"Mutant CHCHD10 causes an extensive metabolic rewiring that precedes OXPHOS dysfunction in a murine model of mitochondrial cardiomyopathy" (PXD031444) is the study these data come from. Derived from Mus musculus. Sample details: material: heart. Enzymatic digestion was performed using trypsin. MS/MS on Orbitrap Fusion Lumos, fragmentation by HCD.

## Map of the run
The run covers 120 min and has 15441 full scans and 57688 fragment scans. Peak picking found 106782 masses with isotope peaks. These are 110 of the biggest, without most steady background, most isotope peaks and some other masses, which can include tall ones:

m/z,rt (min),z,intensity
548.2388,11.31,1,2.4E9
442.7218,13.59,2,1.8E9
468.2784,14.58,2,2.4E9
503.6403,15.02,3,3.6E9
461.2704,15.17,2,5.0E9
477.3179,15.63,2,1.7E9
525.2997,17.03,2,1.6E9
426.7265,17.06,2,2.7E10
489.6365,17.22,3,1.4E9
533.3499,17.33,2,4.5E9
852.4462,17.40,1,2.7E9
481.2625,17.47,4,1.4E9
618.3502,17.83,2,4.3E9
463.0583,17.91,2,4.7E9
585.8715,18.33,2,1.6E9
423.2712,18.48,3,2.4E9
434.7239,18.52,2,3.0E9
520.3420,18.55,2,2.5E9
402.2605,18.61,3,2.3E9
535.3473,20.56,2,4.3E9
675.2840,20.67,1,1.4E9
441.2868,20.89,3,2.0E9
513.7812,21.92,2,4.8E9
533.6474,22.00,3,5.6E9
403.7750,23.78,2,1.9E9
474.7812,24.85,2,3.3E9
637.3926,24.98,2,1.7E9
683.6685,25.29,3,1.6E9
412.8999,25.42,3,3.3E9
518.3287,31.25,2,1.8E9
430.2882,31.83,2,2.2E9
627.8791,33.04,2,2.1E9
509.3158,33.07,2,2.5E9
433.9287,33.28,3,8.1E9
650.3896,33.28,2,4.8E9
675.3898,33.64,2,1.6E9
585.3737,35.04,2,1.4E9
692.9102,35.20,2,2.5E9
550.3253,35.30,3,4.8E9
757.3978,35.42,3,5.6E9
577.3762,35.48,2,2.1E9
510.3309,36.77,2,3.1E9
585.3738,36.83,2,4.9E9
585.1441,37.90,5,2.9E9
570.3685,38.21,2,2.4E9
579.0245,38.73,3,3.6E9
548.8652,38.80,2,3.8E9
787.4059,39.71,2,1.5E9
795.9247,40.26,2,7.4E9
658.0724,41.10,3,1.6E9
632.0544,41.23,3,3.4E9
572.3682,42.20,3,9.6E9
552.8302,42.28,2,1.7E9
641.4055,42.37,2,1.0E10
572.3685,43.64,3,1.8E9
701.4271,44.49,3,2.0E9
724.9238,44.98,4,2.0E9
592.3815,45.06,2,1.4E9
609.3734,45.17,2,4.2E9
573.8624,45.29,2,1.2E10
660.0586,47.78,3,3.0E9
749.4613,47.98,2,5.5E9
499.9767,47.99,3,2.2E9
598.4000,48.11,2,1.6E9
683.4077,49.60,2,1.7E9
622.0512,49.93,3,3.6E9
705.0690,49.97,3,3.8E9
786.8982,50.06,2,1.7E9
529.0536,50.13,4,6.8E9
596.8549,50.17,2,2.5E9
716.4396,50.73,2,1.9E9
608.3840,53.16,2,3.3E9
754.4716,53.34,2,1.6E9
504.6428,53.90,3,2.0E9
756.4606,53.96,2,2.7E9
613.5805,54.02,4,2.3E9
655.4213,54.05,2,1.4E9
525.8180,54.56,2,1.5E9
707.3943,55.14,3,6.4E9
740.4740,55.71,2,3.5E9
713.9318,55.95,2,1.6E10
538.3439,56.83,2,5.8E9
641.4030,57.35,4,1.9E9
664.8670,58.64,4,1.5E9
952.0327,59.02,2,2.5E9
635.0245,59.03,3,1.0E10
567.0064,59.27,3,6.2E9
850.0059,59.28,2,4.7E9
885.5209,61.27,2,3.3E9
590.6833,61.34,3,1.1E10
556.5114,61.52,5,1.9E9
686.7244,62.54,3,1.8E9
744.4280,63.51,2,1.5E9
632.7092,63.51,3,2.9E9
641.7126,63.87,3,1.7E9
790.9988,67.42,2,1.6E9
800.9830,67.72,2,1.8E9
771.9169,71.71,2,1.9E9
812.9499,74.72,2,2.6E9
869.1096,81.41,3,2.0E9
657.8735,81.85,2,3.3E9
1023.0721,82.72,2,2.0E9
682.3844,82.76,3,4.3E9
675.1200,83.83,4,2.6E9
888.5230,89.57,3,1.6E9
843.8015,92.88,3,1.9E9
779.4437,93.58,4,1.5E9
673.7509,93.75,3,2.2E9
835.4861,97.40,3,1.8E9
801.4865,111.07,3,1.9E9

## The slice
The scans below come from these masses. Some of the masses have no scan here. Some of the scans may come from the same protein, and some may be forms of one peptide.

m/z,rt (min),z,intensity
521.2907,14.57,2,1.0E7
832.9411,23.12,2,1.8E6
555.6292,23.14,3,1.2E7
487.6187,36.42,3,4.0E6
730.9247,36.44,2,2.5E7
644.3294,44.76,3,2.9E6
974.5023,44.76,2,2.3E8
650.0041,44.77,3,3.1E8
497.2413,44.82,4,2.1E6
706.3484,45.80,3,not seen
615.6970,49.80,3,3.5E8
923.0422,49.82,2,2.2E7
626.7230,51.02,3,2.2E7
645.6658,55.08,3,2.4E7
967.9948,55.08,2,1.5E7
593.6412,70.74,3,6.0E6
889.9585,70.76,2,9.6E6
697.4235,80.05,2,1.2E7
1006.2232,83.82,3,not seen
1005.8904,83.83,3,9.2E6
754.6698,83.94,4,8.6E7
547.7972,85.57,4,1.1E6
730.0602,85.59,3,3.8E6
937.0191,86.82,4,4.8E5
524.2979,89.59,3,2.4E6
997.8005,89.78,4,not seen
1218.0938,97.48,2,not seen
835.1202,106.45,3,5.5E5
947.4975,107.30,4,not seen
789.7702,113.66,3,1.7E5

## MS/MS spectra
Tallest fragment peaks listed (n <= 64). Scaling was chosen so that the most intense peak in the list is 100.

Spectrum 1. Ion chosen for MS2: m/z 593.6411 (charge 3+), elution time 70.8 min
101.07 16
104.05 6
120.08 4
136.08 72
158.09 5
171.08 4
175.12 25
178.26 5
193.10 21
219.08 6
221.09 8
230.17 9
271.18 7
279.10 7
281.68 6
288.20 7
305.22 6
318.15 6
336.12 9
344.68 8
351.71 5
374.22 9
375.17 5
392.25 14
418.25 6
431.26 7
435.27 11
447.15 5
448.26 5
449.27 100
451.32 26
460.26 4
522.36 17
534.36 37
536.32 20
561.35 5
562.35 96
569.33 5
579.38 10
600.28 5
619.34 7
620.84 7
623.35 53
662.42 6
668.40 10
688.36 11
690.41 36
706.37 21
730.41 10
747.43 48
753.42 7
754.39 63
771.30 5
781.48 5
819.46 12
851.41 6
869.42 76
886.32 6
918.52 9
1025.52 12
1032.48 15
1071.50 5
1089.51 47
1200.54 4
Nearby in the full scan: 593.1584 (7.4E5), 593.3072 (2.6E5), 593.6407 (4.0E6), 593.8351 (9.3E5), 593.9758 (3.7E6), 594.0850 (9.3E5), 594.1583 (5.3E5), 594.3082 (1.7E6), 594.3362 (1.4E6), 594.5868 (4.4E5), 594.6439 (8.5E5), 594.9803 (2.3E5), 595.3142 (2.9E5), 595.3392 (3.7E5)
What each peak is: 449.27 b(2), 562.35 b(3), 869.42 y(7), 136.08 immonium Y, 754.39 y(6), 623.35 y(5), 747.43 b(5), 1089.51 y(9), 534.36 a(3), 690.41 b(4), 175.12 y(1), 193.10 int(GY-CO), 536.32 y(4), 101.07 immonium Q, 1032.48 y(8), 392.25 b(1), 1025.52 b(7), 435.27 y(3), 730.41 b(5)-NH3, 336.12 int(GYD), 221.09 int(GY), 279.10 int(YD), 431.26 b(2)-H2O, 288.20 y(2), 271.18 y(2)-NH3, 662.42 a(4), 851.41 y(7)-H2O, 418.25 y(3)-NH3, 104.05 immonium M, 305.22 tag ion, 219.08 int(MS), 158.09 y(1)-NH3, 600.28 y(10)-H2O^2+, 1071.50 y(9)-H2O, 120.08 immonium F, 1200.54 y(10)-NH3
Candidate: (+304.21)-SGLQGYDMSTFIR
Certainty: 99%
Alternative assignments: n/a
From: Phosphatidylinositol-binding clathrin assembly protein (Picalm, Q7M6Y3)
Another precursor seems to contribute: (+304.21)-EANSIVITPGYGLC(+57.02)AAK(+304.21)/4 at m/z 593.84, with 451.32 y(1), 522.36 y(2), 619.34 b(3), 706.37 b(4), 753.42 y(4), 819.46 b(5), 918.52 b(6)

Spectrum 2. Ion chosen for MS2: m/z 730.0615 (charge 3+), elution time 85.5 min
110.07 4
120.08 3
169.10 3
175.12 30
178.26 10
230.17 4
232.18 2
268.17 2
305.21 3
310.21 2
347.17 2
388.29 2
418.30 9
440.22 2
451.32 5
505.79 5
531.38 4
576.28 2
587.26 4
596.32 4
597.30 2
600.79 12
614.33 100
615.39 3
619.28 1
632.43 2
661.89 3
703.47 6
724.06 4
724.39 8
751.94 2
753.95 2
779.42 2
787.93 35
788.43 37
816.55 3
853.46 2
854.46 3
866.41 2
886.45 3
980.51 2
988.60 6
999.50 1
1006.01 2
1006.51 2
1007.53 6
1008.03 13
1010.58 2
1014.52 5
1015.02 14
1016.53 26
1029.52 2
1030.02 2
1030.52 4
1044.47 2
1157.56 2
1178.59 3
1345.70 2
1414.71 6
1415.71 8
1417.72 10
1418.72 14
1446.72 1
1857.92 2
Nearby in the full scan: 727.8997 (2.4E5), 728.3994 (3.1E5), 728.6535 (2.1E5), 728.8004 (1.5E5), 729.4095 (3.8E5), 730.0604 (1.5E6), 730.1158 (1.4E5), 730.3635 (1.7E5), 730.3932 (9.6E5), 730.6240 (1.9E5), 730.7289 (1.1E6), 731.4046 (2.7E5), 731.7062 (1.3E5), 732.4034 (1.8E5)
What each peak is: 614.33 y(6), 788.43 b(12)^2+ 13C, 787.93 b(12)^2+, 175.12 y(1), 1008.03 b(17)^2+ 13C, 418.30 b(1), 724.39 precursor-NH3^3+, 1007.53 b(17)^2+, 703.47 b(4), 531.38 b(2), 110.07 immonium H, 724.06 precursor-H2O^3+, 596.32 y(6)-H2O, 305.21 tag ion, 1178.59 y(11), 169.10 int(PA), 816.55 b(5), 440.22 int(PAVGD), 597.30 y(6)-NH3, 779.42 b(12)-NH3^2+, 347.17 y(3), 1010.58 b(7), 268.17 int(PAV), 632.43 b(3), 866.41 y(8)
Candidate: (+304.21)-LITAIGDVVNHDPAVGDR plus a sodium ion in place of a proton (+21.982 Da), site not determined
Certainty: 90%
Alternative assignments: n/a
From: Glycogen phosphorylase, muscle form (Pygm, Q9WUB3)

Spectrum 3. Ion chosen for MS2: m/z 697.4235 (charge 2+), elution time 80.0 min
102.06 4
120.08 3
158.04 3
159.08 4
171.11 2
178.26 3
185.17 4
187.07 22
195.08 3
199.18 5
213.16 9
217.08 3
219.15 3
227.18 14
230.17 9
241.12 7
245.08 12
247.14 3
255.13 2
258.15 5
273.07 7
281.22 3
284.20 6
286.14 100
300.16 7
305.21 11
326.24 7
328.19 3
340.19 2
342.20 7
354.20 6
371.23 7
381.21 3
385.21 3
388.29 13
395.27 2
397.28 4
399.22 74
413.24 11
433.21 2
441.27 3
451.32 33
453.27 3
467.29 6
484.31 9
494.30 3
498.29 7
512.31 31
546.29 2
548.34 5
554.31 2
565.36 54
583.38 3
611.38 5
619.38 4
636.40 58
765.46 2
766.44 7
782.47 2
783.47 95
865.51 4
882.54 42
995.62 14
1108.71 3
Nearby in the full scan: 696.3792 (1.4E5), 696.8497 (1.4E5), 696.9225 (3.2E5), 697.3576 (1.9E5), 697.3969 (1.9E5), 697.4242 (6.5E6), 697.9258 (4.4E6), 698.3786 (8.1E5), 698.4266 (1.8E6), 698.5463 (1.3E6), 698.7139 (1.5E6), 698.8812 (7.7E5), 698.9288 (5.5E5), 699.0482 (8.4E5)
What each peak is: 286.14 b(3), 783.47 y(4), 399.22 b(4), 636.40 y(3), 565.36 y(2), 882.54 y(5), 451.32 y(1), 512.31 b(5), 187.07 b(2), 995.62 y(6), 227.18 int(LL), 305.21 tag ion, 484.31 a(5), 213.16 int(VL), 766.44 y(4)-NH3, 326.24 int(VLL), 371.23 a(4), 284.20 int(AVL), 548.34 y(2)-NH3, 258.15 a(3), 199.18 int(LL-CO), 611.38 b(6), 865.51 y(5)-NH3, 185.17 int(VL-CO), 619.38 y(3)-NH3, 159.08 a(2), 397.28 int(AVLL), 120.08 immonium F, 583.38 a(6), 1108.71 y(7), 494.30 b(5)-H2O, 219.15 int(VF-CO), 247.14 int(VF), 381.21 b(4)-H2O, 765.46 y(4)-H2O, 171.11 int(AV)
Candidate: DAVLLVFANK(+304.21)
Certainty: 99%
Alternative assignments: n/a
From: ADP-ribosylation factor 1 (Arf1, P84078) (or a close relative)

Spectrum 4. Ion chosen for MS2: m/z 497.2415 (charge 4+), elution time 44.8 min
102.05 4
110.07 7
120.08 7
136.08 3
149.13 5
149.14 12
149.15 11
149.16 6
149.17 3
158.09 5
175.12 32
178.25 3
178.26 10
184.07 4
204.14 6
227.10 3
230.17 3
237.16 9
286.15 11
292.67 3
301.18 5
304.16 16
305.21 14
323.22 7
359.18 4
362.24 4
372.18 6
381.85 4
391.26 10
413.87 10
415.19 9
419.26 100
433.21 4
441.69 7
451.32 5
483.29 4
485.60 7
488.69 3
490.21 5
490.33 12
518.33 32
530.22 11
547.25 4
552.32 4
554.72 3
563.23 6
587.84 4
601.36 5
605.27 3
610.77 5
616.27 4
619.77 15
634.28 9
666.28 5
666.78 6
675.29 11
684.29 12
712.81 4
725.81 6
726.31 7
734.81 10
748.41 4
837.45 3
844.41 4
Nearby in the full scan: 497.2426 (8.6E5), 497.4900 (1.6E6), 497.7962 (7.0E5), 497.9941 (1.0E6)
What each peak is: 419.26 b(1), 175.12 y(1), 518.33 b(2), 304.16 y(2), 619.77 y(10)^2+, 305.21 tag ion, 684.29 y(11)^2+, 490.33 a(2), 530.22 y(4)-NH3, 286.15 y(2)-H2O, 675.29 y(11)-H2O^2+, 391.26 a(1), 734.81 y(12)^2+, 634.28 y(5), 415.19 y(3)-H2O, 726.31 y(12)-NH3^2+, 563.23 y(9)^2+, 725.81 y(12)-H2O^2+, 610.77 y(10)-H2O^2+, 158.09 y(1)-NH3, 601.36 b(3)-H2O, 616.27 y(5)-H2O, 547.25 y(4), 844.41 y(7), 748.41 b(4), 102.05 immonium E, 433.21 y(3), 554.72 y(9)-NH3^2+
Candidate: (+304.21)-NVTELNEPLSNEER, carrying a calcium ion in place of two protons (+37.947 Da) at an undetermined site
Certainty: 90%
Alternative assignments: n/a
From: 14-3-3 protein gamma (Ywhag, P61982)

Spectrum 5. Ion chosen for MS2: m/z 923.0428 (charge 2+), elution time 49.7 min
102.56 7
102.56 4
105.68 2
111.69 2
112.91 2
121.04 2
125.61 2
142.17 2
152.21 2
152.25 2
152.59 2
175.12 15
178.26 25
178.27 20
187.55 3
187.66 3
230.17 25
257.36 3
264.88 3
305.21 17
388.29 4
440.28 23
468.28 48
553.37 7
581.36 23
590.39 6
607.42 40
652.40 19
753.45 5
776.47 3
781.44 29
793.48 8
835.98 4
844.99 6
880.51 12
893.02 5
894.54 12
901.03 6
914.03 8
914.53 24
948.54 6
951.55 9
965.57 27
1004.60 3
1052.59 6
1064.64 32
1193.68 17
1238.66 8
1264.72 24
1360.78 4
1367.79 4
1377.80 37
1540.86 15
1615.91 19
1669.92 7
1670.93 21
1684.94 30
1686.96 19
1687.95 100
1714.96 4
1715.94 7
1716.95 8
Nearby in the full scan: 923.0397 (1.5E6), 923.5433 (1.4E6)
What each peak is: 468.28 b(1), 607.42 y(2), 1377.80 y(10), 1064.64 y(7), 781.44 b(4), 965.57 y(6), 914.53 precursor-NH3^2+, 1264.72 y(9), 581.36 b(2), 440.28 a(1), 652.40 b(3), 1193.68 y(8), 305.21 tag ion, 175.12 y(1), 880.51 b(5), 894.54 y(5), 951.55 b(6), 1238.66 b(9), 914.03 precursor-H2O^2+, 793.48 y(4), 553.37 a(2), 590.39 y(2)-NH3, 948.54 y(6)-NH3, 1052.59 b(7), 753.45 a(4), 1360.78 y(10)-NH3
Candidate: (+304.21)-YLAEVATGEK(+304.21)R
Certainty: 99%
Alternative assignments: n/a
From: 14-3-3 protein gamma (Ywhag, P61982)

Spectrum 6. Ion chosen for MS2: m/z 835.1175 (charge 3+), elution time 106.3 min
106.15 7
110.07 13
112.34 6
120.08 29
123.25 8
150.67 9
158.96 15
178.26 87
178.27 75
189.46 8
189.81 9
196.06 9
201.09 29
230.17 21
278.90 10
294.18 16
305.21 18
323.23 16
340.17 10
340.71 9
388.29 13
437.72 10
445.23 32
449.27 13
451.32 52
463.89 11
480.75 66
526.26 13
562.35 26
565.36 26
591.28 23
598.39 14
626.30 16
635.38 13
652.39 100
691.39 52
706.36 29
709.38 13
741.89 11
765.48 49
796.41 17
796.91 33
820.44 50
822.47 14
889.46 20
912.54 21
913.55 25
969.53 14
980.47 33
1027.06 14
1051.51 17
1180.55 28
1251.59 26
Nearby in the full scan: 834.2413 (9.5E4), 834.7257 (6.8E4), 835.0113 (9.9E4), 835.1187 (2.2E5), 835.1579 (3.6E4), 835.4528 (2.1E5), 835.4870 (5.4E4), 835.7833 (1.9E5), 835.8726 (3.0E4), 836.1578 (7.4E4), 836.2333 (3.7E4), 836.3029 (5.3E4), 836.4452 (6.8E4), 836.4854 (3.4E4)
What each peak is: 652.39 y(3), 691.39 b(4), 451.32 y(1), 820.44 b(5), 765.48 y(4), 980.47 b(6), 120.08 immonium F, 201.09 int(AE), 1180.55 b(8), 565.36 y(2), 562.35 b(3), 1251.59 b(9), 912.54 y(5), 305.21 tag ion, 1051.51 b(7), 449.27 b(2)
Candidate: (+304.21)-SGLEEC(+57.02)AEALNLFLSNK(+304.21)
Certainty: 99%
Alternative assignments: n/a
From: Tetratricopeptide repeat protein 39B (Ttc39b, Q8BYY4)

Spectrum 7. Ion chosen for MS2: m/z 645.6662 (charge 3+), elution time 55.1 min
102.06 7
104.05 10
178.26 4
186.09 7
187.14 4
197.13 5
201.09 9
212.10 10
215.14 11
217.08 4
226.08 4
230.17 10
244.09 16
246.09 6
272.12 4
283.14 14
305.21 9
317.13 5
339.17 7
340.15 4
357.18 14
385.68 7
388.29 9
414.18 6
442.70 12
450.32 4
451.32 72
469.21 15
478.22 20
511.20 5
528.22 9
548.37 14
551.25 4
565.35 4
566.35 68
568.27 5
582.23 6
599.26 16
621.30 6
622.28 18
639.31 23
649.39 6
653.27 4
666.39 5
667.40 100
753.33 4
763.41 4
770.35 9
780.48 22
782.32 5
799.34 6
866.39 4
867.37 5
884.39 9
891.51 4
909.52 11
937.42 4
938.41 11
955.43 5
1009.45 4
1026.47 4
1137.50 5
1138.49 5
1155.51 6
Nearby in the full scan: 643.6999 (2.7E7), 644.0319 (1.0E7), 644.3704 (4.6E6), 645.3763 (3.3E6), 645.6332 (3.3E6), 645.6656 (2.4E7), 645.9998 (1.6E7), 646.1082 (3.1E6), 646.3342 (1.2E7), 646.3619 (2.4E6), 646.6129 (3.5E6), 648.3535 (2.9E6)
What each peak is: 667.40 y(3), 451.32 y(1), 566.35 y(2), 639.31 b(6), 780.48 y(4), 622.28 b(6)-NH3, 244.09 b(2), 599.26 int(PNAMNA), 357.18 b(3), 283.14 int(PNA), 215.14 int(IT), 909.52 y(5), 938.41 b(9)-NH3, 212.10 int(PN), 104.05 immonium M, 305.21 tag ion, 884.39 b(8), 770.35 b(7), 528.22 int(PNAMN), 201.09 int(AE), 339.17 b(3)-H2O, 102.06 immonium E, 186.09 int(NA), 414.18 int(PNAM), 621.30 b(6)-H2O, 1155.51 b(11), 246.09 int(MN), 649.39 y(3)-H2O, 317.13 int(NAM), 955.43 b(9), 867.37 b(8)-NH3, 1138.49 b(11)-NH3, 197.13 int(IT-H2O), 568.27 b(5), 1137.50 b(11)-H2O, 937.42 b(9)-H2O, 891.51 y(5)-H2O, 226.08 b(2)-H2O, 187.14 int(IT-CO), 217.08 int(TD), 340.15 b(3)-NH3, 1026.47 b(10), 753.33 b(7)-NH3, 1009.45 b(10)-NH3, 272.12 int(AAE), 551.25 b(5)-NH3, 866.39 b(8)-H2O
Candidate: QDLPNAMNAAEITDK(+304.21)
Certainty: 99%
Alternative assignments: n/a
From: ADP-ribosylation factor 1 (Arf1, P84078) (or a close relative)

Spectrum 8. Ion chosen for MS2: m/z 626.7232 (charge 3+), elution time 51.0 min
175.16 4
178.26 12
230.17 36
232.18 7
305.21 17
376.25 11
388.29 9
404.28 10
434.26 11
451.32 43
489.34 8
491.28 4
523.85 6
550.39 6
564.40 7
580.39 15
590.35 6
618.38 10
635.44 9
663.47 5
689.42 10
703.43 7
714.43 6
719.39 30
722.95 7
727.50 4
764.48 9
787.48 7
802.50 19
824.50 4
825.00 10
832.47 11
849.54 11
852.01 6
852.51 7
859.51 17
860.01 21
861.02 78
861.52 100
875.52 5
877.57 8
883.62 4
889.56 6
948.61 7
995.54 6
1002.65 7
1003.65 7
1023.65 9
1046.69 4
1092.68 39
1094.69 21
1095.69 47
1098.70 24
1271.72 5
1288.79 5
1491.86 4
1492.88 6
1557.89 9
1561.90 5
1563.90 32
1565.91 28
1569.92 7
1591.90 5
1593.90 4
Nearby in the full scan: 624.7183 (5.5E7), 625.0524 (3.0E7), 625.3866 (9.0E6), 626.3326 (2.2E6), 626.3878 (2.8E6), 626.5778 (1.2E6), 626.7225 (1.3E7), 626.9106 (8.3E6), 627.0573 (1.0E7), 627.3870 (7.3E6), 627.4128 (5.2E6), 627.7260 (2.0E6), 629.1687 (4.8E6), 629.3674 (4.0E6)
What each peak is: 451.32 y(1), 719.39 b(4), 305.21 tag ion, 580.39 y(4)^2+, 434.26 b(1), 832.47 b(5), 722.95 y(7)^2+, 714.43 b(7)^2+, 995.54 b(6), 523.85 y(3)^2+, 883.62 y(2), 1046.69 y(3), 491.28 b(2)
Candidate: (+304.21)-EGLDIYK(+304.21)K(+304.21)
Certainty: 99%
Alternative assignments: n/a
From: Phosphatidylinositol-binding clathrin assembly protein (Picalm, Q7M6Y3)

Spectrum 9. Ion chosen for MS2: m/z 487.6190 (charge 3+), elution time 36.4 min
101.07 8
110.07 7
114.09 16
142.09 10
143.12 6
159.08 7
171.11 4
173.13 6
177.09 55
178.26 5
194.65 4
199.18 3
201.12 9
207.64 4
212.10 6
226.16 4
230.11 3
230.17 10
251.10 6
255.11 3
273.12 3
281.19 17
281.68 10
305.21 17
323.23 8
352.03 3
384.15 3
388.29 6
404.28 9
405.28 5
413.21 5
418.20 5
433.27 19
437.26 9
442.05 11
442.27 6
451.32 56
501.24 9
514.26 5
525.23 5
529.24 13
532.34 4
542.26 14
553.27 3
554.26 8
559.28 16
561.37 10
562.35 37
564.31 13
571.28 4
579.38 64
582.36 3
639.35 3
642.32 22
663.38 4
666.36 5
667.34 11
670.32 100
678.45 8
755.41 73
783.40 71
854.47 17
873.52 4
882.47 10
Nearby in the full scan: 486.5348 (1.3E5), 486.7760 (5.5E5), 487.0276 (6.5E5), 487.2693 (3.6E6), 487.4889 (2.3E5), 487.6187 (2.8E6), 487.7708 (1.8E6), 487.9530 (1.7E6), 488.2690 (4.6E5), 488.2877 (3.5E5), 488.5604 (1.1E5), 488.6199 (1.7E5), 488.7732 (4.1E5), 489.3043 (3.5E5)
What each peak is: 670.32 b(5), 755.41 a(6), 783.40 b(6), 579.38 y(2), 451.32 y(1), 562.35 y(2)-NH3, 642.32 a(5), 854.47 a(7), 305.21 tag ion, 114.09 a(1), 542.26 b(4), 529.24 int(DREQ), 561.37 y(2)-H2O, 142.09 b(1), 281.68 y(2)-NH3^2+, 882.47 b(7), 101.07 immonium Q, 678.45 y(3), 514.26 a(4), 413.21 b(3), 525.23 b(4)-NH3, 226.16 y(1)^2+
Candidate: (+42.01)-VDREQLVQK(+304.21)
Certainty: 99%
Alternative assignments: n/a
From: 14-3-3 protein gamma (Ywhag, P61982)

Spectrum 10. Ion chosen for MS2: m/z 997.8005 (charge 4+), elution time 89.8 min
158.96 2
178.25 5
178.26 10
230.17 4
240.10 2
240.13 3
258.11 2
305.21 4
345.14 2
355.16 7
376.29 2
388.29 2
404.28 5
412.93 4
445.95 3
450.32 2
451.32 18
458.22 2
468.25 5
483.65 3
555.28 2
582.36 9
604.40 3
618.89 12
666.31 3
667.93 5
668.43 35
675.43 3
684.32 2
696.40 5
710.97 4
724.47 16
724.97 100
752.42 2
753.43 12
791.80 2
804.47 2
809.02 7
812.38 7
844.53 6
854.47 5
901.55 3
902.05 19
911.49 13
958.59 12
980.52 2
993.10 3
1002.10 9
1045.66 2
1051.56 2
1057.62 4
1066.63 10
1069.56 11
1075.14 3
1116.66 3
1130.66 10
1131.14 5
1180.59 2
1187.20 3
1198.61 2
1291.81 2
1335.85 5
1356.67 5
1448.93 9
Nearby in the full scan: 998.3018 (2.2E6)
What each peak is: 724.97 b(8)^2+, 668.43 b(7)^2+, 902.05 b(12)^2+, 451.32 y(1), 911.49 y(6), 618.89 b(6)^2+, 753.43 y(4), 958.59 b(13)^2+, 1069.56 y(8), 1130.66 b(16)^2+, 1066.63 b(15)^2+, 1448.93 b(8), 582.36 y(2), 1002.10 b(14)^2+, 355.16 int(PAAD), 809.02 b(10)^2+, 844.53 b(11)^2+, 854.47 y(5), 696.40 y(3), 468.25 int(PAADL), 1356.67 y(11), 404.28 b(1), 1335.85 b(7), 1057.62 b(15)-H2O^2+, 305.21 tag ion, 604.40 b(3), 675.43 b(4), 1187.20 b(17)^2+, 993.10 b(14)-H2O^2+, 240.13 int(PAA), 555.28 int(PAADLS), 258.11 int(EQ), 345.14 int(SEQ), 804.47 b(5), 1180.59 y(9)-H2O, 458.22 int(LSEQ), 376.29 a(1), 1198.61 y(9), 1051.56 y(8)-H2O, 980.52 y(7)-H2O, 240.10 int(EQ-H2O)
Candidate: (+304.21)-VSLAEK(+304.21)VIPAADLSEQISTAGTEASGTGNMK(+304.21)
Certainty: 99%
Alternative assignments: n/a
From: Glycogen phosphorylase, muscle form (Pygm, Q9WUB3)

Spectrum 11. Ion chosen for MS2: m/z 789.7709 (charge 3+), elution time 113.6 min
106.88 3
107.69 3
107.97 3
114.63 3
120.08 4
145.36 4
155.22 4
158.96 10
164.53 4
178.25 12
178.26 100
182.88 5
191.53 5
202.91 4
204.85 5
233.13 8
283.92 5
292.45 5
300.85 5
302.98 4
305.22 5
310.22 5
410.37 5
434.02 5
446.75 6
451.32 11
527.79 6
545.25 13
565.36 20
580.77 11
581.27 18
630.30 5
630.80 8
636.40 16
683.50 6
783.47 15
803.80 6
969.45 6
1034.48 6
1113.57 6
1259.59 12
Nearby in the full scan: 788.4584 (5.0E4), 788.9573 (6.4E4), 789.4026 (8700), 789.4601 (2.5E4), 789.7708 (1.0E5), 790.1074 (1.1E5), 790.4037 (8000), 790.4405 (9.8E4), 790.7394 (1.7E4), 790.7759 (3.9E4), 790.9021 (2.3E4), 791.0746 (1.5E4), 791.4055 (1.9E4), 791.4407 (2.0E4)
Relative to scan 3, the neutral mass is about 973.46 Da heavier. The peaks in common include scan 3's y(1), y(2), y(3) and y(4). Moved by the same mass: scan 3's b(3) to 1259.59 (b(11) here).
What each peak is: 565.36 y(2), 636.40 y(3), 783.47 y(4), 545.25 b(9)^2+, 1259.59 b(11), 451.32 y(1), 580.77 b(10)^2+, 630.80 b(11)^2+ 13C, 233.13 a(2), 630.30 b(11)^2+, 305.22 tag ion, 120.08 immonium F
Candidate: M(+15.99)LAEDELRDAVLLVFANK(+304.21)
Certainty: 90%
Alternative assignments: n/a
From: ADP-ribosylation factor 1 (Arf1, P84078) (or a close relative)

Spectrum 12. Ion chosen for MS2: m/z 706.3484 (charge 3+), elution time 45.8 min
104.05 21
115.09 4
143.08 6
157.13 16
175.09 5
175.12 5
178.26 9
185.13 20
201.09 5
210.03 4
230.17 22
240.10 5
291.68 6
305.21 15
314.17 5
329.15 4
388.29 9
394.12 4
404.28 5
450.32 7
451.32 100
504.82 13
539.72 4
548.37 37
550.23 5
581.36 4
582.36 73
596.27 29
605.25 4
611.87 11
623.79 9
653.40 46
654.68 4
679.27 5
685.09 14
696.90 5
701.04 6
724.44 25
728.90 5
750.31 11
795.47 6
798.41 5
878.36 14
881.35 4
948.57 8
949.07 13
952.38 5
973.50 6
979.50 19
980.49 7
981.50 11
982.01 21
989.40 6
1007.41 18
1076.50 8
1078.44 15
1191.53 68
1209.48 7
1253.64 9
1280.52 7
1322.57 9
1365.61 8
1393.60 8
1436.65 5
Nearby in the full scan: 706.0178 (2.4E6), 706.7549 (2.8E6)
What each peak is: 451.32 y(1), 582.36 y(2), 1191.53 b(10), 653.40 y(3), 596.27 b(10)^2+, 724.44 y(4), 104.05 immonium M, 185.13 b(2), 157.13 a(2), 305.21 tag ion, 1322.57 b(11), 1393.60 b(12), 1365.61 a(12), 1076.50 b(9), 291.68 y(2)^2+, 795.47 y(5), 143.08 int(AA), 201.09 int(AE), 314.17 b(3), 550.23 int(RYDD), 798.41 b(7), 115.09 int(AA-CO), 329.15 int(AEQ), 394.12 int(YDD)
Candidate: LAEQAERYDDMAAAMK(+304.21)
Certainty: 99%
Alternative assignments: n/a
From: 14-3-3 protein gamma (Ywhag, P61982) (or a close relative)

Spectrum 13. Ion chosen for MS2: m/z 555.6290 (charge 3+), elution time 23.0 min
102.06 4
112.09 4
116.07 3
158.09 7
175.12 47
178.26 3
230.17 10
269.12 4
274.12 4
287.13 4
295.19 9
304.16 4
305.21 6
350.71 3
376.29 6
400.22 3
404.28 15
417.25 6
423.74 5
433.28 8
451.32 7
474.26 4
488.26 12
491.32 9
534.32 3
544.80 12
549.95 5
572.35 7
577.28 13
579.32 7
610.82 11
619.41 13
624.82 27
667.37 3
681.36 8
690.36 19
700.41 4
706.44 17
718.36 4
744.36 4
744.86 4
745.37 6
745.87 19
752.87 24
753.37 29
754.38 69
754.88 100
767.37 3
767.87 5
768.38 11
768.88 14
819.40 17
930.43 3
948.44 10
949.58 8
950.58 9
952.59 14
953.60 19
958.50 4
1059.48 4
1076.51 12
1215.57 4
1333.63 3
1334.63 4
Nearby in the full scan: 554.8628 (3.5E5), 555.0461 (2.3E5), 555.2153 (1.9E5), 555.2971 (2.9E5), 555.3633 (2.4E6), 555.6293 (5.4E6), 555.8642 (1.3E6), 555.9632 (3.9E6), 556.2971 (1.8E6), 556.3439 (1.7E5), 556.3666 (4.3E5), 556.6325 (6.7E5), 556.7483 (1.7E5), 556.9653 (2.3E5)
What each peak is: 175.12 y(1), 624.82 b(7)^2+, 690.36 y(5), 819.40 y(6), 577.28 y(4), 488.26 b(5)^2+, 544.80 b(6)^2+, 1076.51 y(8), 948.44 y(7), 295.19 b(2)^2+, 433.28 b(1), 681.36 b(8)^2+, 572.35 b(2)-NH3, 158.09 y(1)-NH3, 305.21 tag ion, 417.25 y(3), 423.74 b(4)^2+, 549.95 precursor-NH3^3+, 102.06 immonium E, 1215.57 y(9)-NH3, 958.50 b(5)-NH3, 287.13 y(2)-NH3, 304.16 y(2), 700.41 b(3)-NH3, 1059.48 y(8)-NH3, 112.09 immonium R-NH3, 930.43 y(7)-H2O, 400.22 y(3)-NH3, 350.71 b(3)-NH3^2+
Candidate: (+304.21)-QRQEELC(+57.02)LER
Certainty: 99%
Alternative assignments: n/a
From: Retinol-binding protein 4 (Rbp4, Q00724)

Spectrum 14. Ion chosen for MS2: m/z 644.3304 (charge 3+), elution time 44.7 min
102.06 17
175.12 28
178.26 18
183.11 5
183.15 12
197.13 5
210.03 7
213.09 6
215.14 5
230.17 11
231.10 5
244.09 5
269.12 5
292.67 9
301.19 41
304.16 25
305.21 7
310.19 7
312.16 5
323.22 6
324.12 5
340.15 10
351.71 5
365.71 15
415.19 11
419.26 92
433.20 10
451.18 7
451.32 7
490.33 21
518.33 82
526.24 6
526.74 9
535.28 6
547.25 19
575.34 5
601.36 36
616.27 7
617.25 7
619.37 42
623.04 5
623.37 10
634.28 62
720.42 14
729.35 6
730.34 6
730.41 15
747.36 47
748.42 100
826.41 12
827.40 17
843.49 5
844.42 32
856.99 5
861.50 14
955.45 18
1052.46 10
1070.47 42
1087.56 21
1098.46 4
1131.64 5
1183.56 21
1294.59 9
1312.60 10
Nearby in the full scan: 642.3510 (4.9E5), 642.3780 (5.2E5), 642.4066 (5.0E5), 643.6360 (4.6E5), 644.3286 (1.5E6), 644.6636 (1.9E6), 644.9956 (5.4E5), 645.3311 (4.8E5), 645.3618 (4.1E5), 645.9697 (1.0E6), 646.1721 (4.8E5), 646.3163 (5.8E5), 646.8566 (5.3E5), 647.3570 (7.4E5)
Compared with scan 4, this peptide measures about 54.97 Da lighter. Shared peaks include that scan's b(2), b(4), y(1), y(2), y(3), y(4), y(5) and y(7).
What each peak is: 748.42 b(4), 419.26 b(1), 518.33 b(2), 634.28 y(5), 747.36 y(6), 1070.47 y(9), 619.37 b(3), 601.36 b(3)-H2O, 844.42 y(7), 175.12 y(1), 304.16 y(2), 490.33 a(2), 1183.56 y(10), 1087.56 b(7), 547.25 y(4), 955.45 y(8)-H2O, 827.40 y(7)-NH3, 102.06 immonium E, 730.41 b(4)-H2O, 861.50 b(5), 720.42 a(4), 826.41 y(7)-H2O, 415.19 y(3)-H2O, 340.15 int(ELN(-17.03)), 433.20 y(3), 1312.60 y(11), 1052.46 y(9)-H2O, 1294.59 y(11)-H2O, 617.25 y(5)-NH3, 616.27 y(5)-H2O, 305.21 tag ion, 729.35 y(6)-H2O, 213.09 int(TE-H2O), 730.34 y(6)-NH3, 244.09 int(NE), 231.10 int(TE), 843.49 b(5)-H2O, 324.12 int(N(-17.03)EP)
Candidate: (+304.21)-NVTELN(-17.03)EPLSNEER
Certainty: 75%
Alternative assignments: anything else (25%)
From: 14-3-3 protein gamma (Ywhag, P61982), if the peptide is right

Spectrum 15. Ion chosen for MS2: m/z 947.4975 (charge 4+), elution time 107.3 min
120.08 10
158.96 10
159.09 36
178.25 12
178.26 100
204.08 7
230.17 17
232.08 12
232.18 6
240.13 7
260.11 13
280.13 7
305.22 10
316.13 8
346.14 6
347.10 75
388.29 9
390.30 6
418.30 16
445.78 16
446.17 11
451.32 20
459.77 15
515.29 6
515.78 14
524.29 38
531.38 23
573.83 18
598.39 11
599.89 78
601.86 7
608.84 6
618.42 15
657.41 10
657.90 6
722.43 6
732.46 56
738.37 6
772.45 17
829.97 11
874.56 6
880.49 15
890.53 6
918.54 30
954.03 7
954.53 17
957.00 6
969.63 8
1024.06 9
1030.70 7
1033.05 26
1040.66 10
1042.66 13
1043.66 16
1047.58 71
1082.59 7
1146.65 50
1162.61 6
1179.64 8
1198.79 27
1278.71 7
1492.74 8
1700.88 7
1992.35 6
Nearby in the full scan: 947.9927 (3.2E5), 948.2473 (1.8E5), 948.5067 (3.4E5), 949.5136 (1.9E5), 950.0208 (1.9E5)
What each peak is: 599.89 y(5)^2+, 347.10 int(C(+57.02)AD), 1047.58 b(6), 732.46 b(4), 1146.65 b(7), 159.09 immonium W, 918.54 b(5), 1198.79 y(5), 1033.05 y(13)^2+, 531.38 b(2), 451.32 y(1), 772.45 y(8)^2+, 418.30 b(1), 618.42 b(3), 880.49 y(10)^2+, 260.11 int(VC(+57.02)), 232.08 int(C(+57.02)A), 598.39 y(2), 829.97 y(9)^2+, 446.17 int(VC(+57.02)AD), 657.41 y(6)^2+, 120.08 immonium F, 305.22 tag ion, 1024.06 y(13)-H2O^2+, 1492.74 b(10), 316.13 int(WE), 954.03 y(11)^2+, 1082.59 y(14)^2+, 1030.70 y(3), 204.08 int(C(+57.02)A-CO), 390.30 a(1), 346.14 int(DMV)
Candidate: (+304.21)-LLSNWEVC(+57.02)ADMVGTFTDTEDPAK(+304.21)FK(+304.21)
Certainty: 99%
Alternative assignments: n/a
From: Retinol-binding protein 4 (Rbp4, Q00724)

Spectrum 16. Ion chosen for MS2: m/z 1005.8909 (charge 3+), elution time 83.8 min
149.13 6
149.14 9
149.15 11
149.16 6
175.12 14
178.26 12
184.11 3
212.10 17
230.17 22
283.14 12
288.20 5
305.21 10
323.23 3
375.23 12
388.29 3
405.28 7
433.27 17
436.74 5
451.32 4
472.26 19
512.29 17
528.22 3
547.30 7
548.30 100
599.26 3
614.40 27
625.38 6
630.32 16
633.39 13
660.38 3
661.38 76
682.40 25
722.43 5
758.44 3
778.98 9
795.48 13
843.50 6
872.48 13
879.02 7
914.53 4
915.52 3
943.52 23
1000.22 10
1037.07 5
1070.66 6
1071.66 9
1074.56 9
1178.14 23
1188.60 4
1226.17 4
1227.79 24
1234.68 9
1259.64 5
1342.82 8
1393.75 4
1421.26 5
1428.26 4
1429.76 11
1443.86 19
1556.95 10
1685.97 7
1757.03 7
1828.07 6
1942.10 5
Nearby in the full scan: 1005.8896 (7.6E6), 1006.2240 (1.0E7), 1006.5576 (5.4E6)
What each peak is: 548.30 b(2), 661.38 b(3), 614.40 y(8)^2+, 682.40 y(6), 1227.79 y(8), 943.52 b(6), 1178.14 y(19)^2+, 1443.86 y(10), 433.27 b(1), 512.29 y(4), 212.10 int(PN), 175.12 y(1), 872.48 b(5), 795.48 y(7), 633.39 a(3), 283.14 int(PNA), 375.23 y(3), 1000.22 precursor-NH3^3+, 305.21 tag ion, 1556.95 y(11), 1234.68 y(20)^2+, 1074.56 b(7), 778.98 y(11)^2+, 1342.82 y(9), 405.28 a(1), 1757.03 y(13), 879.02 y(13)^2+, 625.38 y(5), 1828.07 y(14), 843.50 y(12)^2+, 1037.07 y(16)^2+, 288.20 y(2), 1259.64 b(9), 722.43 y(10)^2+, 1942.10 y(15), 1188.60 b(8), 1226.17 y(20)-NH3^2+, 914.53 y(14)^2+, 599.26 int(PNAMNA), 915.52 a(6), 758.44 b(4), 528.22 int(PNAMN), 184.11 int(PN-CO)
Candidate: (+304.21)-QDLPNAMNAAEITDK(+304.21)LGLHSLR
Certainty: 99%
Alternative assignments: n/a
From: ADP-ribosylation factor 1 (Arf1, P84078) (or a close relative)

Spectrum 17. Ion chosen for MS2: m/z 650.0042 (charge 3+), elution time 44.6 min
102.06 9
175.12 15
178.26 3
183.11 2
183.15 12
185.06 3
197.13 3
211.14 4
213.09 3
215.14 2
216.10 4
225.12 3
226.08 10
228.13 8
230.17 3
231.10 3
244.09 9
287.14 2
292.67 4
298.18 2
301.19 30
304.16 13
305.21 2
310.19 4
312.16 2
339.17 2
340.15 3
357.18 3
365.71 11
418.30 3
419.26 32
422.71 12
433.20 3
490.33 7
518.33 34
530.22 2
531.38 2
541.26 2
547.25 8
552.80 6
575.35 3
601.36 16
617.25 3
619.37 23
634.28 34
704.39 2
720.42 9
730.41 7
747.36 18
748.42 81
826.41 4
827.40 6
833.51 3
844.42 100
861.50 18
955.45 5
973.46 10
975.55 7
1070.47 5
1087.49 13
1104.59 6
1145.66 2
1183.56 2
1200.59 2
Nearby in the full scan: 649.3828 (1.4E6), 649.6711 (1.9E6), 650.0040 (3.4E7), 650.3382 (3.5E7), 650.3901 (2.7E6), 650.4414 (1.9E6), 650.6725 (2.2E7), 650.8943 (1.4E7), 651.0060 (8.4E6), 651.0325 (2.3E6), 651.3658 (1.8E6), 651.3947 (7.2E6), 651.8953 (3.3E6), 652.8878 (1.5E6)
Against scan 4, this peptide measures about 37.95 Da lighter. Recurring here: that scan's b(2), b(4), y(1), y(2), y(3), y(4), y(5) and y(7).
What each peak is: 844.42 y(7), 748.42 b(4), 634.28 y(5), 518.33 b(2), 419.26 b(1), 619.37 b(3), 747.36 y(6), 861.50 b(5), 601.36 b(3)-H2O, 175.12 y(1), 1087.49 y(9), 304.16 y(2), 422.71 y(7)^2+, 183.15 int(PL-CO), 973.46 y(8), 226.08 int(NE-H2O), 102.06 immonium E, 244.09 int(NE), 720.42 a(4), 228.13 int(LN), 547.25 y(4), 490.33 a(2), 730.41 b(4)-H2O, 975.55 b(6), 1104.59 b(7), 827.40 y(7)-NH3, 955.45 y(8)-H2O, 1070.47 y(9)-NH3, 211.14 int(PL), 216.10 int(NE-CO), 826.41 y(7)-H2O, 357.18 int(ELN), 231.10 int(TE), 213.09 int(TE-H2O), 433.20 y(3), 617.25 y(5)-NH3, 833.51 a(5), 305.21 tag ion, 339.17 int(ELN-H2O), 1200.59 y(10), 298.18 int(PLS), 530.22 y(4)-NH3, 541.26 int(PLSNE), 1183.56 y(10)-NH3, 287.14 y(2)-NH3
Candidate: (+304.21)-NVTELNEPLSNEER
Certainty: 99%
Alternative assignments: n/a
From: 14-3-3 protein gamma (Ywhag, P61982)

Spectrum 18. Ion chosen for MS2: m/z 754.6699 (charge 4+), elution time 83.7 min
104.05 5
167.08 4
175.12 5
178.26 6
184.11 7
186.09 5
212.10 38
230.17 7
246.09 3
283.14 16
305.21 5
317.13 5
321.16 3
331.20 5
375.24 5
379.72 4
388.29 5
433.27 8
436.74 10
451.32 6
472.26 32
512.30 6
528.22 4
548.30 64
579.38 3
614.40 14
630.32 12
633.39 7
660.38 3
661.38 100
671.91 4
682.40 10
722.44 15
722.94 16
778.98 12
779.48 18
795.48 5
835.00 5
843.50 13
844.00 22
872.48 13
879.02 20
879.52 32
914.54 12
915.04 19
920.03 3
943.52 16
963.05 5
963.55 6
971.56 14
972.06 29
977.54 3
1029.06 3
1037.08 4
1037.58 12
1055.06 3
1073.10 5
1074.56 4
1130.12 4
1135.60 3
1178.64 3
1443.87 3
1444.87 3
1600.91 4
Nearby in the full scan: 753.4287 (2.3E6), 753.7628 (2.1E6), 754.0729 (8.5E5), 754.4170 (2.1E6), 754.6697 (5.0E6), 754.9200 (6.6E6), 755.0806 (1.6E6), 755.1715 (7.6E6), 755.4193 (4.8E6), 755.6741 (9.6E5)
The same neutral mass as scan 16, in a different charge state and at about the same time. Recurring here: scan 16's y(8)^2+, y(10), y(10)^2+, y(11)^2+, y(12)^2+, y(13)^2+, y(14)^2+ and y(16)^2+.
What each peak is: 661.38 b(3), 548.30 b(2), 212.10 int(PN), 879.52 y(13)^2+ 13C, 972.06 y(15)^2+ 13C, 844.00 y(12)^2+ 13C, 879.02 y(13)^2+, 915.04 y(14)^2+ 13C, 779.48 y(11)^2+ 13C, 283.14 int(PNA), 943.52 b(6), 722.94 y(10)^2+ 13C, 722.44 y(10)^2+, 971.56 y(15)^2+, 614.40 y(8)^2+, 843.50 y(12)^2+, 872.48 b(5), 778.98 y(11)^2+, 914.54 y(14)^2+, 682.40 y(6), 433.27 b(1), 633.39 a(3), 184.11 int(PN-CO), 963.55 y(15)-NH3^2+ 13C, 512.30 y(4), 305.21 tag ion, 175.12 y(1), 795.48 y(7), 375.24 y(3), 963.05 y(15)-NH3^2+, 104.05 immonium M, 186.09 int(NA), 317.13 int(NAM), 1037.08 y(16)^2+, 671.91 y(9)^2+, 528.22 int(PNAMN), 1074.56 b(7), 246.09 int(MN), 1444.87 y(10) 13C, 1443.87 y(10)
Candidate: (+304.21)-QDLPNAMNAAEITDK(+304.21)LGLHSLR
Certainty: 99%
Alternative assignments: n/a
From: ADP-ribosylation factor 1 (Arf1, P84078) (or a close relative)

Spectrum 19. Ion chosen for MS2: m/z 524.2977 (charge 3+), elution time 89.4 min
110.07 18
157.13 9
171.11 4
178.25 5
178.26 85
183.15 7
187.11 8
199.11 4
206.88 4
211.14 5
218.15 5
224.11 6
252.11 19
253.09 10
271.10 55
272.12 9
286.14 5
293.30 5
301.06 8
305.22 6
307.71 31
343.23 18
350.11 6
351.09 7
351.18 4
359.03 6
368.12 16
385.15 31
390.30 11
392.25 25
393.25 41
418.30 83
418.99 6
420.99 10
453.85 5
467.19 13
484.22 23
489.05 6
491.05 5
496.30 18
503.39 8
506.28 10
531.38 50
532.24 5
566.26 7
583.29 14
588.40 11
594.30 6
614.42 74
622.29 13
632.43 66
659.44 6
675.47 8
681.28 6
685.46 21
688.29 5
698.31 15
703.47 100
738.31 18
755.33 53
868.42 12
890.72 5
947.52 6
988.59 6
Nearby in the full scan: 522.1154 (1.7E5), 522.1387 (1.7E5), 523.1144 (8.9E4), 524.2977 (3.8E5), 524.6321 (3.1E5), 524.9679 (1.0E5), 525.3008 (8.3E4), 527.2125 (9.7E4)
Against scan 2, the neutral mass is about 617.29 Da lighter. Shared peaks include that scan's b(1), b(2), b(3) and b(4).
What each peak is: 703.47 b(4), 418.30 b(1), 614.42 b(3)-H2O, 632.43 b(3), 271.10 y(2), 755.33 y(7), 531.38 b(2), 385.15 y(3), 484.22 y(4), 685.46 b(4)-H2O, 252.11 int(NH), 738.31 y(7)-NH3, 110.07 immonium H, 368.12 y(3)-NH3, 698.31 y(6), 583.29 y(5), 467.19 y(4)-NH3, 868.42 y(8), 390.30 a(1), 253.09 y(2)-H2O, 272.12 int(GDV), 675.47 a(4), 503.39 a(2), 566.26 y(5)-NH3, 305.22 tag ion, 988.59 b(7), 224.11 int(NH-CO), 681.28 y(6)-NH3, 286.14 int(IGD), 351.18 int(VNH), 171.11 int(IG)
Candidate: (+304.21)-LITAIGDVVNHD
Certainty: 99%
Alternative assignments: n/a
From: Glycogen phosphorylase, muscle form (Pygm, Q9WUB3)

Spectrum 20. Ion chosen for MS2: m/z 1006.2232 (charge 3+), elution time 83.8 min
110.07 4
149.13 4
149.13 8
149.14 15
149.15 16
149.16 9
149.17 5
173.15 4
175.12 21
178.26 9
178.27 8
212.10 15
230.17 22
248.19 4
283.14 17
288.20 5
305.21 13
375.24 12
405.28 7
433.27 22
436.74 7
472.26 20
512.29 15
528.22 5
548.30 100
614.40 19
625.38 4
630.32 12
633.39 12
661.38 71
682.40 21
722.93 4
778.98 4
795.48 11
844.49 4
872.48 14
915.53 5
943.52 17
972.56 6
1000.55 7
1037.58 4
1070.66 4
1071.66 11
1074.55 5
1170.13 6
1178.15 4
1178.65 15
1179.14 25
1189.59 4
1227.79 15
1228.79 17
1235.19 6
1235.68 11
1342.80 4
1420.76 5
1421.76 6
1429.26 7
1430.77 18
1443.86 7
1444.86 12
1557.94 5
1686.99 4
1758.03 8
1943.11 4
What each peak is: 548.30 b(2), 661.38 b(3), 1179.14 y(19)^2+ 13C2, 433.27 b(1), 682.40 y(6), 175.12 y(1), 614.40 y(8)^2+, 943.52 b(6), 1228.79 y(8) 13C, 283.14 int(PNA), 1178.65 y(19)^2+ 13C, 212.10 int(PN), 512.29 y(4), 1227.79 y(8), 872.48 b(5), 305.21 tag ion, 1444.86 y(10) 13C, 633.39 a(3), 375.24 y(3), 795.48 y(7), 1443.86 y(10), 405.28 a(1), 1074.55 b(7), 288.20 y(2), 528.22 int(PNAMN), 625.38 y(5), 1178.15 y(19)^2+, 778.98 y(11)^2+, 110.07 immonium H, 1342.80 y(9)
Candidate: (+304.21)-QDLPNAMNAAEITDK(+304.21)LGLHSLR picked at isotope +1
Certainty: 55%
Alternative assignments: (+304.21)-QDLPNAMN(+0.98)AAEITDK(+304.21)LGLHSLR (25%); anything else (20%)
From: ADP-ribosylation factor 1 (Arf1, P84078) (or a close relative), if the peptide is right

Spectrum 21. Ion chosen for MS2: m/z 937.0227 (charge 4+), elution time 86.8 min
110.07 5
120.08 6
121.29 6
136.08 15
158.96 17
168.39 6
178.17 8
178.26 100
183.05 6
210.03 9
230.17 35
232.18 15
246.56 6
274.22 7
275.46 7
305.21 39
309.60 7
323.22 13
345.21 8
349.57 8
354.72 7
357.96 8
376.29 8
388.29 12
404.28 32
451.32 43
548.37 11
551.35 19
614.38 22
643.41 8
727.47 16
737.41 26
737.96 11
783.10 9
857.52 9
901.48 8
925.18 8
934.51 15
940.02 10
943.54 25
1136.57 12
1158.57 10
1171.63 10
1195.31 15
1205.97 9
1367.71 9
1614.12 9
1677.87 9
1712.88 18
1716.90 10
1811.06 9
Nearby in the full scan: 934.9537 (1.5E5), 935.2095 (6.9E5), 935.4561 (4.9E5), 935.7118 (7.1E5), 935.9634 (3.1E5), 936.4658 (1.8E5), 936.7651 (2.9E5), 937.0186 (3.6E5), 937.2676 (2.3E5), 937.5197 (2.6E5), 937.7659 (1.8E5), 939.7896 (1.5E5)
What each peak is: 451.32 y(1), 305.21 tag ion, 404.28 b(1), 737.41 b(4), 943.54 y(5), 614.38 y(2), 551.35 b(2), 727.47 y(3), 136.08 immonium Y, 934.51 b(15)^3+, 737.96 y(7)^2+, 1158.57 b(7), 901.48 b(14)^3+, 376.29 a(1), 120.08 immonium F
Candidate: (+304.21)-VFADYEEYIK(+304.21)C(+57.02)QDK(+304.21)VSELYK(+304.21) picked at isotope +1
Certainty: 85%
Alternative assignments: anything else (15%)
From: Glycogen phosphorylase, muscle form (Pygm, Q9WUB3)

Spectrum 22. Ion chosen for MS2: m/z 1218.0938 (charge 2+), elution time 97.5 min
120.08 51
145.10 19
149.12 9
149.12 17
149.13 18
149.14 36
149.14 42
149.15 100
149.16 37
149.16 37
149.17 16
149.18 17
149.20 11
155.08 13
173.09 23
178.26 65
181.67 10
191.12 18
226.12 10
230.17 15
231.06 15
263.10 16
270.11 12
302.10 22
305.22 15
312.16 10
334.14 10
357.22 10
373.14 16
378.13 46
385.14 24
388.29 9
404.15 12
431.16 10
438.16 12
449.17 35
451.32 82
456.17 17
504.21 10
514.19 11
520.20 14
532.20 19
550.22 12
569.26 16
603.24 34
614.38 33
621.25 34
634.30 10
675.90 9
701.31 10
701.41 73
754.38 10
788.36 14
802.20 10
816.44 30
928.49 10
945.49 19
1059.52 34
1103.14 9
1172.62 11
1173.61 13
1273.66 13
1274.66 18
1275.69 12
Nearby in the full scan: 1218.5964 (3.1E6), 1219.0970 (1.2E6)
What each peak is: 451.32 y(1), 701.41 y(3), 120.08 immonium F, 378.13 int(FDD), 449.17 int(AFDD), 603.24 b(6)-H2O, 1059.52 y(6), 621.25 b(6), 614.38 y(2), 816.44 y(4), 173.09 b(2), 302.10 int(DDA), 145.10 a(2), 945.49 y(5), 532.20 b(5)-H2O, 1274.66 y(8) 13C, 305.22 tag ion, 155.08 b(2)-H2O, 1273.66 y(8), 1173.61 y(7) 13C, 550.22 b(5), 1172.62 y(7), 334.14 int(AFD)
Candidate: TAFDDAIAELDTLNEDSYK(+304.21)
Certainty: 99%
Alternative assignments: n/a
From: 14-3-3 protein gamma (Ywhag, P61982)

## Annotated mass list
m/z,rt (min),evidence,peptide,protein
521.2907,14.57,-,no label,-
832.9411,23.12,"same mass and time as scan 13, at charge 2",(+304.21)-QRQEELC(+57.02)LER,Rbp4
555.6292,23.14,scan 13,(+304.21)-QRQEELC(+57.02)LER,Rbp4
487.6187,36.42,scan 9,(+42.01)-VDREQLVQK(+304.21),Ywhag
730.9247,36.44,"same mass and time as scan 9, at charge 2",(+42.01)-VDREQLVQK(+304.21),Ywhag
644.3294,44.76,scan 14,(+304.21)-NVTELN(-17.03)EPLSNEER (uncertain),"Ywhag, if the peptide is right"
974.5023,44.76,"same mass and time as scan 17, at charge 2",(+304.21)-NVTELNEPLSNEER,Ywhag
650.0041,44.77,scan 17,(+304.21)-NVTELNEPLSNEER,Ywhag
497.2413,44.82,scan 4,"(+304.21)-NVTELNEPLSNEER plus a calcium ion in place of two protons (+37.947 Da), site not determined",Ywhag
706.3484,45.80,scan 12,LAEQAERYDDMAAAMK(+304.21),Ywhag (or a close relative)
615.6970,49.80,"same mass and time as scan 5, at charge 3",(+304.21)-YLAEVATGEK(+304.21)R,Ywhag
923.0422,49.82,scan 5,(+304.21)-YLAEVATGEK(+304.21)R,Ywhag
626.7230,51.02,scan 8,(+304.21)-EGLDIYK(+304.21)K(+304.21),Picalm
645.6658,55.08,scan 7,QDLPNAMNAAEITDK(+304.21),Arf1 (or a close relative)
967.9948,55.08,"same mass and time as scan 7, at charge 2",QDLPNAMNAAEITDK(+304.21),Arf1 (or a close relative)
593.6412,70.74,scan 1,(+304.21)-SGLQGYDMSTFIR,Picalm
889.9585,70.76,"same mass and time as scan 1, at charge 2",(+304.21)-SGLQGYDMSTFIR,Picalm
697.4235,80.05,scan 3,DAVLLVFANK(+304.21),Arf1 (or a close relative)
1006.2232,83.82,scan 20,(+304.21)-QDLPNAMNAAEITDK(+304.21)LGLHSLR picked at isotope +1 (uncertain),"Arf1 (or a close relative), if the peptide is right"
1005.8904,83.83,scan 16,(+304.21)-QDLPNAMNAAEITDK(+304.21)LGLHSLR,Arf1 (or a close relative)
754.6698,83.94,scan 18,(+304.21)-QDLPNAMNAAEITDK(+304.21)LGLHSLR,Arf1 (or a close relative)
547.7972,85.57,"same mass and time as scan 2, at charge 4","(+304.21)-LITAIGDVVNHDPAVGDR, carrying a sodium ion in place of a proton (+21.982 Da) at an undetermined site",Pygm
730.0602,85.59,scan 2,(+304.21)-LITAIGDVVNHDPAVGDR with a sodium ion in place of a proton (+21.982 Da); the site is not settled,Pygm
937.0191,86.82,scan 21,(+304.21)-VFADYEEYIK(+304.21)C(+57.02)QDK(+304.21)VSELYK(+304.21) picked at isotope +1,Pygm
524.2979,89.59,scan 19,(+304.21)-LITAIGDVVNHD,Pygm
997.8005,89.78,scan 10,(+304.21)-VSLAEK(+304.21)VIPAADLSEQISTAGTEASGTGNMK(+304.21),Pygm
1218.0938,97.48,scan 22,TAFDDAIAELDTLNEDSYK(+304.21),Ywhag
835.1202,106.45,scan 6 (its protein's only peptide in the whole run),(+304.21)-SGLEEC(+57.02)AEALNLFLSNK(+304.21),Ttc39b (rests on one peptide)
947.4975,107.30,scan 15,(+304.21)-LLSNWEVC(+57.02)ADMVGTFTDTEDPAK(+304.21)FK(+304.21),Rbp4
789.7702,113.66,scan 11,M(+15.99)LAEDELRDAVLLVFANK(+304.21),Arf1 (or a close relative)

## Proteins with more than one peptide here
- Scans 1 and 8: 2 peptides of Phosphatidylinositol-binding clathrin assembly protein (Picalm, Q7M6Y3). These scans cover residues 113-125 and 232-239 of its 660 residues.
- Scans 2, 10, 19 and 21: 4 peptides of Glycogen phosphorylase, muscle form (Pygm, Q9WUB3). These scans cover residues 623-640, 651-681 and 774-793 of its 842 residues.
- Scans 3, 7, 11, 16 and 18: 4 peptides of ADP-ribosylation factor 1 (Arf1, P84078). These scans cover residues 110-149 of its 181 residues. Each could also come from a close relative. Scan 20 may belong here too.
- Scans 4, 5, 9, 12, 17 and 22: 5 peptides of 14-3-3 protein gamma (Ywhag, P61982). These scans cover residues 2-10, 13-42, 133-143 and 199-217 of its 247 residues. 1 of the peptides could also come from a close relative. Scan 14 may belong here too.
- Scans 13 and 15: 2 peptides of Retinol-binding protein 4 (Rbp4, Q00724). These scans cover residues 81-105 and 172-181 of its 201 residues.